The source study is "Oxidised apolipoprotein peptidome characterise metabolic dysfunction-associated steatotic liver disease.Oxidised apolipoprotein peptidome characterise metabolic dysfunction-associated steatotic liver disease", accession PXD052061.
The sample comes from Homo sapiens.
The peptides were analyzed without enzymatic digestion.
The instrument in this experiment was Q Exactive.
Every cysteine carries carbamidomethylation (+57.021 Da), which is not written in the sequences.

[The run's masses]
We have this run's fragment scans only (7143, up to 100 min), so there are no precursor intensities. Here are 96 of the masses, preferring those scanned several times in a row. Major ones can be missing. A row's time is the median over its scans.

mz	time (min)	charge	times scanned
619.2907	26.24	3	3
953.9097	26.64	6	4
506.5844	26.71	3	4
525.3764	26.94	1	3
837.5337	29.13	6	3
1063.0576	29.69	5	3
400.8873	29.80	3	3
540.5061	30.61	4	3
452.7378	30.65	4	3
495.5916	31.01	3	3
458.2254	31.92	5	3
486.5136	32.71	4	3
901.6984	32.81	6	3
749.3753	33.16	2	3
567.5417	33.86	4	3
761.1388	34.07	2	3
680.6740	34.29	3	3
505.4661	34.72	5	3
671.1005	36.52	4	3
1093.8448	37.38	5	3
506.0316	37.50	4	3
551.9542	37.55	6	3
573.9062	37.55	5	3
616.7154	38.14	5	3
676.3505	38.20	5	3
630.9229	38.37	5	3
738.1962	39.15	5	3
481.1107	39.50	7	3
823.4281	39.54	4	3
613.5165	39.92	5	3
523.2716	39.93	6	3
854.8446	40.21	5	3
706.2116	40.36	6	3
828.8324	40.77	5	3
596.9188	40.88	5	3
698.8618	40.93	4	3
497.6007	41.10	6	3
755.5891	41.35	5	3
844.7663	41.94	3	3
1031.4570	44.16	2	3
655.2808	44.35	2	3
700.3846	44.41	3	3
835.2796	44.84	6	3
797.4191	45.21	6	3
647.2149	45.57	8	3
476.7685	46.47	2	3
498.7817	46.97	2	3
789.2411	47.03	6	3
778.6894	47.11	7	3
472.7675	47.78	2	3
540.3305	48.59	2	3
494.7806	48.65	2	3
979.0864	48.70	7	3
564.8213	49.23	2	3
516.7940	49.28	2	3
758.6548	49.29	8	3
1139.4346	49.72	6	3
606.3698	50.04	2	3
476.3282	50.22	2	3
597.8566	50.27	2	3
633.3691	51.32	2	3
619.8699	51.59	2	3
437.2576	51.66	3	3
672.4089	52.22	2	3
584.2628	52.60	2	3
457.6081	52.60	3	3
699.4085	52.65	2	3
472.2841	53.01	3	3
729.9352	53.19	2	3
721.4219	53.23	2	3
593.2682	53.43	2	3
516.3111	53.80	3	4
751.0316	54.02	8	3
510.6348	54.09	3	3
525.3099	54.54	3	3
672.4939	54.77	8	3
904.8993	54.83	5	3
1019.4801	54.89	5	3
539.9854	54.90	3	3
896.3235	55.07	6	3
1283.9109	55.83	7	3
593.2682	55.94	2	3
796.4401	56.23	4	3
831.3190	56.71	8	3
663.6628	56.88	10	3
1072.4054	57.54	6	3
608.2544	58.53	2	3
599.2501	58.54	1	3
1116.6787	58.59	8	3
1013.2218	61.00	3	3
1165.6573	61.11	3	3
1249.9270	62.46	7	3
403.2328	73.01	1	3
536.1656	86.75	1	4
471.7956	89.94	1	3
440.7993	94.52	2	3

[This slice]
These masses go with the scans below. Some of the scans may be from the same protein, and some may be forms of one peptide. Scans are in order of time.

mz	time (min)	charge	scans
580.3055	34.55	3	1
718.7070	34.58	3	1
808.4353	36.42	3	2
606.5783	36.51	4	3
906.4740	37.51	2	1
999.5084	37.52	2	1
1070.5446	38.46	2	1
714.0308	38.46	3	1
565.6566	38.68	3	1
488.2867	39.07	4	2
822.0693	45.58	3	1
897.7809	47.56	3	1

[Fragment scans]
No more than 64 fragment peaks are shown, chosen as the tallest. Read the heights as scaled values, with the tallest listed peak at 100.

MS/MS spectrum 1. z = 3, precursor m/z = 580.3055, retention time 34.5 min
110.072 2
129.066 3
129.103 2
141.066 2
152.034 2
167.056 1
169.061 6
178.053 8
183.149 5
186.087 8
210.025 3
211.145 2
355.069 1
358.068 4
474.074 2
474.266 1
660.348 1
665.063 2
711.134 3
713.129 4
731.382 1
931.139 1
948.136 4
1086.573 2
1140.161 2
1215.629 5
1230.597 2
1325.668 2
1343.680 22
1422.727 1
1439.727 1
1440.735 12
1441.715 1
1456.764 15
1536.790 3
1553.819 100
Ion assignments: [(474.266, "y4"), (660.348, "y5 +W"), (731.382, "y6 +A"), (1086.573, "y9 +RAQ"), (1215.629, "y10 +E"), (1343.680, "y11 +Q"), (1456.764, "y12 +L"), (1553.819, "y13 +P"), (186.087, "b2 +GQ"), (1325.668, "y11-H2O"), (1439.727, "y12-NH3"), (1536.790, "y13-NH3"), (169.061, "b2-NH3"), (183.149, "int(PL-CO)"), (211.145, "int(PL)")]
Best candidate: GQPLQERAQAWGERL
Estimated confidence: near certain
Other candidates: nothing close
Protein: Apolipoprotein E (APOE, P02649)

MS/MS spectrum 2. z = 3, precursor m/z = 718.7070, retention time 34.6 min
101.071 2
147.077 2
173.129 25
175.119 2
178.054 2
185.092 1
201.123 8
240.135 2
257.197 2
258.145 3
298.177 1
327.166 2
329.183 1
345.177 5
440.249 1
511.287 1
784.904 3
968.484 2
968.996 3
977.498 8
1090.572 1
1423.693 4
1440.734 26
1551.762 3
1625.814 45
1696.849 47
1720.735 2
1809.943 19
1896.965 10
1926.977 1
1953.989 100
Ion assignments: [(175.119, "y1 +R"), (1440.734, "y12"), (784.904, "y13^2 +Q"), (1625.814, "y14 +G"), (1696.849, "y15 +A"), (1809.943, "y16 +L"), (1896.965, "y17 +S"), (1953.989, "y18 +G"), (977.498, "y18^2"), (201.123, "b2 +TV"), (258.145, "b3 +G"), (345.177, "b4 +S"), (1551.762, "y13-NH3"), (240.135, "b3-H2O"), (327.166, "b4-H2O"), (440.249, "b5-H2O"), (511.287, "b6-H2O"), (173.129, "a2"), (329.183, "int(GSLA)"), (101.071, "imm(Q)")]
Best candidate: TVGSLAGQPLQERAQAWGER
Estimated confidence: very likely
Other candidates: nothing close
Protein: Apolipoprotein E (APOE, P02649)

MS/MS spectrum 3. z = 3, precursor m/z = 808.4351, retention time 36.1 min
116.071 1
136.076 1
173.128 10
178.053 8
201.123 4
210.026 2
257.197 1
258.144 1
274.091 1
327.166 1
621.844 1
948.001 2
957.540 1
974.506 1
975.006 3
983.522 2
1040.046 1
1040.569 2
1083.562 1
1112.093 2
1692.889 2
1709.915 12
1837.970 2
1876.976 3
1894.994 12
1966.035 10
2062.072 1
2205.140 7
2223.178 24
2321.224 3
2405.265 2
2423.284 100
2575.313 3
Against scan 2, this peptide measures about 269.18 Da heavier. Recurring here: that scan's b2 and b3. Shifted by that mass, divided by the ion's charge: scan 2's y12 to 1709.915 (y14 here), y14 to 1894.994 (y16 here), y15 to 1966.035 (y17 here), y18 to 2223.178 (y20 here), y18^2 to 1112.093 (y20^2 here).
Ion assignments: [(621.844, "y10^2"), (1709.915, "y14"), (1837.970, "y15 +Q"), (1894.994, "y16 +G"), (948.001, "y16^2"), (1966.035, "y17 +A"), (983.522, "y17^2"), (2223.178, "y20 +GSL"), (1112.093, "y20^2"), (201.123, "b2 +TV"), (258.144, "b3 +G"), (1692.889, "y14-NH3"), (1876.976, "y16-H2O"), (974.506, "y17-H2O^2"), (975.006, "y17-NH3^2"), (2062.072, "y18-NH3"), (2205.140, "y20-H2O"), (327.166, "b4-H2O"), (173.128, "a2"), (2423.284, "precursor")]
Best candidate: TVGSLAGQPLQERAQAWGERLR
Estimated confidence: very likely
Other candidates: nothing close
Protein: Apolipoprotein E (APOE, P02649)

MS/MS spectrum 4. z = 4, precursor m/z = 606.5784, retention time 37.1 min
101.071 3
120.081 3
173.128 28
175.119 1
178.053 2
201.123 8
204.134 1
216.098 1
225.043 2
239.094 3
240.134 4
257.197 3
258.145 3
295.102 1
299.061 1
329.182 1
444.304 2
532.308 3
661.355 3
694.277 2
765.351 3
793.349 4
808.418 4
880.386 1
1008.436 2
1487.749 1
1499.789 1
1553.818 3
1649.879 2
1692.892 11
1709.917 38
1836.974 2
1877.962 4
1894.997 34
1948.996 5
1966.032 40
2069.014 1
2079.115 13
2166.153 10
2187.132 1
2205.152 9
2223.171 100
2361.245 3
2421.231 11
The same neutral mass as scan 3, in a different charge state. Shared peaks include that scan's b2, b3, y14, y16, y17 and y20.
Ion assignments: [(175.119, "y1 +R"), (444.304, "y3 +RL"), (1499.789, "y12"), (1709.917, "y14 +PL"), (1894.997, "y16 +GQ"), (1966.032, "y17 +A"), (2079.115, "y18 +L"), (2166.153, "y19 +S"), (2223.171, "y20 +G"), (201.123, "b2 +TV"), (258.145, "b3 +G"), (1692.892, "y14-NH3"), (1877.962, "y16-NH3"), (1948.996, "y17-NH3"), (2205.152, "y20-H2O"), (240.134, "b3-H2O"), (173.128, "a2"), (329.182, "int(GSLA)"), (101.071, "imm(Q)")]
Best candidate: TVGSLAGQPLQERAQAWGERLR
Estimated confidence: very likely
Other candidates: nothing close
Protein: Apolipoprotein E (APOE, P02649)

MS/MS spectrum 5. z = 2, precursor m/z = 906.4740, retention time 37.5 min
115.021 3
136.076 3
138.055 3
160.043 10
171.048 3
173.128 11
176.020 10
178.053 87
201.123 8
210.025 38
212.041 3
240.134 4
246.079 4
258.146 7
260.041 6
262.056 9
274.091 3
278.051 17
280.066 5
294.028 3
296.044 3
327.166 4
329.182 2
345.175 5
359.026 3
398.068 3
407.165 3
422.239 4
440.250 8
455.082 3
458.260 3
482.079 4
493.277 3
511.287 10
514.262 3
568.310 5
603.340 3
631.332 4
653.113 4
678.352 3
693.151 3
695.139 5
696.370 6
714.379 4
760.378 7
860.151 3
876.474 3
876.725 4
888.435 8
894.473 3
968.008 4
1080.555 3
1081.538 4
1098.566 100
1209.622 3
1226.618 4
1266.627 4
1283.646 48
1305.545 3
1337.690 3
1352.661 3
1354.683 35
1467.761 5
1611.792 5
Against scan 2, this peptide measures about 342.17 Da lighter. Shared peaks include scan 2's b2, b3 and b4. Moved by the same mass: that scan's y12 to 1098.566 (y9 here), y14 to 1283.646 (y11 here), y15 to 1354.683 (y12 here), y16 to 1467.761 (y13 here), y18 to 1611.792 (y15 here).
Ion assignments: [(631.332, "y5"), (760.378, "y6 +E"), (888.435, "y7 +Q"), (1098.566, "y9 +PL"), (1226.618, "y10 +Q"), (1283.646, "y11 +G"), (1354.683, "y12 +A"), (1467.761, "y13 +L"), (1611.792, "y15 +GS"), (201.123, "b2 +TV"), (258.146, "b3 +G"), (345.175, "b4 +S"), (458.260, "b5 +L"), (714.379, "b8 +AGQ"), (1080.555, "y9-H2O"), (1081.538, "y9-NH3"), (1209.622, "y10-NH3"), (1266.627, "y11-NH3"), (240.134, "b3-H2O"), (327.166, "b4-H2O"), (440.250, "b5-H2O"), (511.287, "b6-H2O"), (568.310, "b7-H2O"), (696.370, "b8-H2O"), (173.128, "a2"), (329.182, "int(GSLA)")]
Best candidate: TVGSLAGQPLQERAQAW
Estimated confidence: near certain
Other candidates: nothing close
Protein: Apolipoprotein E (APOE, P02649)

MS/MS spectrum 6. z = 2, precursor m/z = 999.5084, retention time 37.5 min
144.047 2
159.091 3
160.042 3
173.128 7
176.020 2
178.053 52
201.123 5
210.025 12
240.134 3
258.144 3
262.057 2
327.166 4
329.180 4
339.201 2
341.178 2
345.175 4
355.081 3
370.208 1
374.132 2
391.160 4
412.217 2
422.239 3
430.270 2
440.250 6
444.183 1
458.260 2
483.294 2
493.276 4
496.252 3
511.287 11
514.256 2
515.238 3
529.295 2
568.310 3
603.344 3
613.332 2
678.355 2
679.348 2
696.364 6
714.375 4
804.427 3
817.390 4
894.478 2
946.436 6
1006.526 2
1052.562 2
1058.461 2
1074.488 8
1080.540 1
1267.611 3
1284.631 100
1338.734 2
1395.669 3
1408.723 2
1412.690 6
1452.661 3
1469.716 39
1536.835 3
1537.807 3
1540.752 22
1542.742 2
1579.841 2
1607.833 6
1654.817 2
Against scan 2, this peptide measures about 156.10 Da lighter. The peaks in common include scan 2's b2, b3 and b4. Moved by the same mass: that scan's y12 to 1284.631 (y11 here), y14 to 1469.716 (y13 here), y15 to 1540.752 (y14 here).
Ion assignments: [(391.160, "y3 +WGE"), (817.390, "y7"), (946.436, "y8 +E"), (1074.488, "y9 +Q"), (1284.631, "y11 +PL"), (1412.690, "y12 +Q"), (1469.716, "y13 +G"), (1540.752, "y14 +A"), (201.123, "b2 +TV"), (258.144, "b3 +G"), (345.175, "b4 +S"), (458.260, "b5 +L"), (529.295, "b6 +A"), (714.375, "b8 +GQ"), (1052.562, "b11 +PLQ"), (1607.833, "b16"), (804.427, "b16^2"), (444.183, "y4-H2O"), (1267.611, "y11-NH3"), (1395.669, "y12-NH3"), (240.134, "b3-H2O"), (327.166, "b4-H2O"), (440.250, "b5-H2O"), (511.287, "b6-H2O"), (568.310, "b7-H2O"), (696.364, "b8-H2O"), (173.128, "a2"), (1579.841, "a16"), (329.180, "int(GSLA)"), (339.201, "int(QPL)"), (370.208, "int(LAGQ)"), (159.091, "imm(W)")]
Best candidate: TVGSLAGQPLQERAQAWGE
Estimated confidence: near certain
Other candidates: nothing close
Protein: Apolipoprotein E (APOE, P02649)

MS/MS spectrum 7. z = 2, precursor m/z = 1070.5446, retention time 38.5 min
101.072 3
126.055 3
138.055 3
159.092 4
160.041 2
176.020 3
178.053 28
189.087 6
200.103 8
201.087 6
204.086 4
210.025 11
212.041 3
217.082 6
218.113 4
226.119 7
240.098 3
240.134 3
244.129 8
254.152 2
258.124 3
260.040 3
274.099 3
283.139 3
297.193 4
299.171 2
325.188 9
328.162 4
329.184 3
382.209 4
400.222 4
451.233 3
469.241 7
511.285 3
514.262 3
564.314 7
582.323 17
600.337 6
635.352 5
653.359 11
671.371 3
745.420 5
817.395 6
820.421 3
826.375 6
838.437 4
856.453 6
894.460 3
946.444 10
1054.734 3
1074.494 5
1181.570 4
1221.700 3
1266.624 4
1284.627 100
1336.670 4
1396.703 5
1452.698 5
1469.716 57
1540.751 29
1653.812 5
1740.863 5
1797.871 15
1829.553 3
Compared with scan 6, this peptide measures about 142.07 Da heavier. Shared peaks include that scan's y7, y8, y9, y11, y13 and y14. Moved by the same mass: that scan's b3 to 400.222 (b5 here), b5 to 600.337 (b7 here), b6 to 671.371 (b8 here), b8 to 856.453 (b10 here).
Ion assignments: [(817.395, "y7"), (946.444, "y8 +E"), (1074.494, "y9 +Q"), (1284.627, "y11 +PL"), (1469.716, "y13 +GQ"), (1540.751, "y14 +A"), (1653.812, "y15 +L"), (1740.863, "y16 +S"), (1797.871, "y17 +G"), (244.129, "b3 +AAT"), (400.222, "b5 +VG"), (600.337, "b7 +SL"), (671.371, "b8 +A"), (856.453, "b10 +GQ"), (1266.624, "y11-H2O"), (1452.698, "y13-NH3"), (226.119, "b3-H2O"), (325.188, "b4-H2O"), (382.209, "b5-H2O"), (469.241, "b6-H2O"), (582.323, "b7-H2O"), (653.359, "b8-H2O"), (838.437, "b10-H2O"), (200.103, "int(AQ)"), (258.124, "int(AW)"), (283.139, "int(GQP)"), (329.184, "int(ATVG)"), (101.072, "imm(Q)"), (159.092, "imm(W)")]
Best candidate: AATVGSLAGQPLQERAQAWGE
Estimated confidence: near certain
Other candidates: nothing close
Protein: Apolipoprotein E (APOE, P02649)

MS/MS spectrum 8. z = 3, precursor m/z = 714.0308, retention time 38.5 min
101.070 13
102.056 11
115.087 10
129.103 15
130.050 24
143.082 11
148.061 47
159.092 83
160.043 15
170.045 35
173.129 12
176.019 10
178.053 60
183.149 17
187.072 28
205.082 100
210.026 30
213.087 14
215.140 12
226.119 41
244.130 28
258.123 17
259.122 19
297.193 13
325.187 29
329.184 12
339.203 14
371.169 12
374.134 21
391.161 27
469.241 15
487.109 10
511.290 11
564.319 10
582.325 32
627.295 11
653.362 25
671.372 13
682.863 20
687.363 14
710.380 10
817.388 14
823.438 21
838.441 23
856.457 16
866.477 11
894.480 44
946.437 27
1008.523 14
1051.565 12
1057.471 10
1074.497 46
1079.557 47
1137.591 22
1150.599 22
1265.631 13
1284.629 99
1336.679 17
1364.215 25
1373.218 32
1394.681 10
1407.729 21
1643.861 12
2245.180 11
Same neutral mass as scan 7, in a different charge state and at about the same time. Recurring here: that scan's b3, b8, b10, y7, y8, y9 and y11.
Ion assignments: [(148.061, "y1 +E"), (205.082, "y2 +G"), (391.161, "y3 +W"), (817.388, "y7"), (946.437, "y8 +E"), (1074.497, "y9 +Q"), (1284.629, "y11 +PL"), (143.082, "b2 +AA"), (244.130, "b3 +T"), (671.372, "b8"), (856.457, "b10 +GQ"), (130.050, "y1-H2O"), (187.072, "y2-H2O"), (1057.471, "y9-NH3"), (1394.681, "y12-H2O"), (226.119, "b3-H2O"), (325.187, "b4-H2O"), (469.241, "b6-H2O"), (582.325, "b7-H2O"), (653.362, "b8-H2O"), (710.380, "b9-H2O"), (838.441, "b10-H2O"), (115.087, "a2"), (258.123, "int(AW)"), (329.184, "int(ATVG)"), (339.203, "int(QPL)"), (101.070, "imm(Q)"), (102.056, "imm(E)"), (159.092, "imm(W)")]
Best candidate: AATVGSLAGQPLQERAQAWGE
Estimated confidence: near certain
Other candidates: nothing close
Protein: Apolipoprotein E (APOE, P02649)

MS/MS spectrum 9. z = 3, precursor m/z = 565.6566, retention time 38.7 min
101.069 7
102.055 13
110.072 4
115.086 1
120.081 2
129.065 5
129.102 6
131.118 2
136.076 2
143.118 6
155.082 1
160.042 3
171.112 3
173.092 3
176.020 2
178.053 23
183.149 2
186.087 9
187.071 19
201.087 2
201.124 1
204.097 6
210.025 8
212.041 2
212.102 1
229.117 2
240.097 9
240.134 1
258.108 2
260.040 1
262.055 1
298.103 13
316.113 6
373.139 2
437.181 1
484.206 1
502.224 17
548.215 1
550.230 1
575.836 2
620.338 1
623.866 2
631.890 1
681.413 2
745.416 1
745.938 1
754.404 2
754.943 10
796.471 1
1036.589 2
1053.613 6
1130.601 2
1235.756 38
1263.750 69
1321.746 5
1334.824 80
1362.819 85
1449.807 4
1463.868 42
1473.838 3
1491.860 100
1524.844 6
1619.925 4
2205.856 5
Ion assignments: [(204.097, "y2 +QG"), (1524.844, "y14"), (171.112, "b2 +GL"), (1053.613, "b10"), (575.836, "b11^2 +P"), (1263.750, "b12 +L"), (1362.819, "b13 +V"), (1491.860, "b14 +E"), (1619.925, "b15 +Q"), (186.087, "y2-H2O"), (187.071, "y2-NH3"), (316.113, "y3-NH3"), (240.134, "b3-H2O"), (1036.589, "b10-NH3"), (623.866, "b12-NH3^2"), (1473.838, "b14-H2O"), (143.118, "a2"), (1235.756, "a12"), (1334.824, "a13"), (1463.868, "a14"), (155.082, "int(GP)"), (201.124, "int(LS)"), (229.117, "int(VE)"), (240.097, "int(EQ-H2O)"), (258.108, "int(EQ)"), (102.055, "imm(E)")]
Best candidate: GLSAIRERLGPLVEQG
Estimated confidence: very likely
Other candidates: nothing close
Protein: Apolipoprotein E (APOE, P02649)

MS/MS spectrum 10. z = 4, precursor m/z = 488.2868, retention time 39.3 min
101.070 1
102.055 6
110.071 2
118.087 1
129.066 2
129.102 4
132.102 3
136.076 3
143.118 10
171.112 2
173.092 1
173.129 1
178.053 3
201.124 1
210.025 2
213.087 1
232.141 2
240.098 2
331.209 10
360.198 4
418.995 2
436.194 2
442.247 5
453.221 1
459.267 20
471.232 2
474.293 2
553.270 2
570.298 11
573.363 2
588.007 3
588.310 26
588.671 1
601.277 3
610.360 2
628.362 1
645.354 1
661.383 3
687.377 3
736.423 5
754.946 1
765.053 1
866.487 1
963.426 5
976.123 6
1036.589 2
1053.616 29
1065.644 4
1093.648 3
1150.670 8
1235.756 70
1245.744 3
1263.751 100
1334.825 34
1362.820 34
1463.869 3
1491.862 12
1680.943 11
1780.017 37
Compared with scan 9, this peptide measures about 255.17 Da heavier. The peaks in common include that scan's b2, b10, b12, b13 and b14. Moved by the same mass: scan 9's y2 to 459.267 (y4 here), y14 to 1780.017 (y16 here).
Ion assignments: [(118.087, "y1 +V"), (331.209, "y3 +GR"), (459.267, "y4 +Q"), (588.310, "y5 +E"), (687.377, "y6 +V"), (1780.017, "y16"), (171.112, "b2 +GL"), (1053.616, "b10"), (1150.670, "b11 +P"), (1263.751, "b12 +L"), (1362.820, "b13 +V"), (1491.862, "b14 +E"), (570.298, "y5-H2O"), (866.487, "b8-NH3"), (1036.589, "b10-NH3"), (1245.744, "b12-H2O"), (143.118, "a2"), (1235.756, "a12"), (1334.825, "a13"), (1463.869, "a14"), (173.129, "int(LS-CO)"), (201.124, "int(LS)"), (471.232, "int(EQGR)"), (101.070, "imm(Q)"), (102.055, "imm(E)")]
Best candidate: GLSAIRERLGPLVEQGRV
Estimated confidence: near certain
Other candidates: nothing close
Protein: Apolipoprotein E (APOE, P02649)

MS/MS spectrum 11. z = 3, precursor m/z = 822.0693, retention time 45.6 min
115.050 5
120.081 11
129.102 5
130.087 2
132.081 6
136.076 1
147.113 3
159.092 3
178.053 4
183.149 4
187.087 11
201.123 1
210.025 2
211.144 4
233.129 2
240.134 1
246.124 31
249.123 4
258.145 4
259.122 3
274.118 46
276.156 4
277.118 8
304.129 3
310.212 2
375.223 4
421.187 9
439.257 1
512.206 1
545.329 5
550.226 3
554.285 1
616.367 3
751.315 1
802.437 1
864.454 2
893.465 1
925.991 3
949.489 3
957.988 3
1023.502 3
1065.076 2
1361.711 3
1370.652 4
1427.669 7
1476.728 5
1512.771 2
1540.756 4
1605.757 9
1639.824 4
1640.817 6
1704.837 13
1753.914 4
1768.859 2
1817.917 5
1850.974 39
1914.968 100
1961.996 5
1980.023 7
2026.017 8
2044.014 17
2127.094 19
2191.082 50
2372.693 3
Ion assignments: [(147.113, "y1 +K"), (276.156, "y2 +E"), (375.223, "y3 +V"), (545.329, "y5 +GL"), (616.367, "y6 +A"), (802.437, "y7 +W"), (1476.728, "y12"), (1605.757, "y13 +E"), (1704.837, "y14 +V"), (1817.917, "y15 +L"), (1914.968, "y16 +P"), (957.988, "y16^2"), (2044.014, "y17 +E"), (2191.082, "y18 +F"), (274.118, "b2 +SW"), (421.187, "b3 +F"), (550.226, "b4 +E"), (129.102, "y1-H2O"), (130.087, "y1-NH3"), (258.145, "y2-H2O"), (1753.914, "y15-CH4SO"), (1850.974, "y16-CH4SO"), (925.991, "y16-CH4SO^2"), (1980.023, "y17-CH4SO"), (2026.017, "y17-H2O"), (2127.094, "y18-CH4SO"), (246.124, "a2"), (183.149, "int(PL-CO)"), (211.144, "int(PL)"), (249.123, "int(FE-CO)"), (277.118, "int(FE)"), (310.212, "int(PLV)"), (439.257, "int(EPLV)"), (554.285, "int(PLVED)"), (120.081, "imm(F)"), (159.092, "imm(W)")]
Best candidate: SWFEPLVEDM(+15.99)QRQWAGLVEK
Estimated confidence: near certain
Other candidates: nothing close
Protein: Apolipoprotein E (APOE, P02649)

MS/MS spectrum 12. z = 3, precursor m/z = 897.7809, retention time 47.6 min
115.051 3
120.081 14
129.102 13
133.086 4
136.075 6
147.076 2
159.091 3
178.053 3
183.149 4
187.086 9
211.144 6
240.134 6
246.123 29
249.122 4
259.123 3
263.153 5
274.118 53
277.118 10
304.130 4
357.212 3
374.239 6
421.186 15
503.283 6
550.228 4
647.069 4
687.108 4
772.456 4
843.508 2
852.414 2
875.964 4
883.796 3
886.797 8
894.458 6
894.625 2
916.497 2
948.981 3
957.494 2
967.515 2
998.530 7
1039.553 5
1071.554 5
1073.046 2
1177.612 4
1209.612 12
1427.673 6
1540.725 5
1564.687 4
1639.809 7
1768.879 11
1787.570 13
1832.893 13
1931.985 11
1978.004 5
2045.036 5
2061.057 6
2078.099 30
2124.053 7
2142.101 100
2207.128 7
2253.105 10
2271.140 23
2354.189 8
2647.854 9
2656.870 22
Relative to scan 11, this peptide measures about 227.13 Da heavier. Shared peaks include scan 11's b2, b3 and b4. Moved by the same mass: that scan's y1 to 374.239 (y3 here), y2 to 503.283 (y4 here), y5 to 772.456 (y7 here), y13 to 1832.893 (y15 here), y15 to 2045.036 (y17 here).
Ion assignments: [(147.076, "y1 +Q"), (374.239, "y3 +KV"), (503.283, "y4 +E"), (772.456, "y7 +GLV"), (1832.893, "y15"), (2045.036, "y17 +LV"), (2142.101, "y18 +P"), (1071.554, "y18^2"), (2271.140, "y19 +E"), (1209.612, "y20^2 +F"), (274.118, "b2 +SW"), (421.186, "b3 +F"), (550.228, "b4 +E"), (357.212, "y3-NH3"), (2078.099, "y18-CH4SO"), (1039.553, "y18-CH4SO^2"), (2253.105, "y19-H2O"), (1177.612, "y20-CH4SO^2"), (246.123, "a2"), (183.149, "int(PL-CO)"), (211.144, "int(PL)"), (249.122, "int(FE-CO)"), (277.118, "int(FE)"), (120.081, "imm(F)"), (159.091, "imm(W)")]
Best candidate: SWFEPLVEDM(+15.99)QRQWAGLVEKVQ
Estimated confidence: near certain
Other candidates: nothing close
Protein: Apolipoprotein E (APOE, P02649)

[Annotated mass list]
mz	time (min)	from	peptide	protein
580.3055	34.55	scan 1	GQPLQERAQAWGERL	APOE
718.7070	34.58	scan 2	TVGSLAGQPLQERAQAWGER	APOE
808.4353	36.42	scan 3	TVGSLAGQPLQERAQAWGERLR	APOE
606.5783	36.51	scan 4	TVGSLAGQPLQERAQAWGERLR	APOE
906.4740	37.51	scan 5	TVGSLAGQPLQERAQAW	APOE
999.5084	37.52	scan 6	TVGSLAGQPLQERAQAWGE	APOE
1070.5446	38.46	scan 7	AATVGSLAGQPLQERAQAWGE	APOE
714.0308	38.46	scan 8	AATVGSLAGQPLQERAQAWGE	APOE
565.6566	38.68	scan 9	GLSAIRERLGPLVEQG	APOE
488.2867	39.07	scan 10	GLSAIRERLGPLVEQGRV	APOE
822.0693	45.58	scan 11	SWFEPLVEDM(+15.99)QRQWAGLVEK	APOE
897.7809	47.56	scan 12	SWFEPLVEDM(+15.99)QRQWAGLVEKVQ	APOE

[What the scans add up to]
- Scans 1, 2, 3, 4, 5, 6, 7, 8, 9, 10, 11 and 12: 10 peptides of Apolipoprotein E (APOE, P02649). These scans cover residues 191-208, 210-233 and 281-302 of its 317 residues.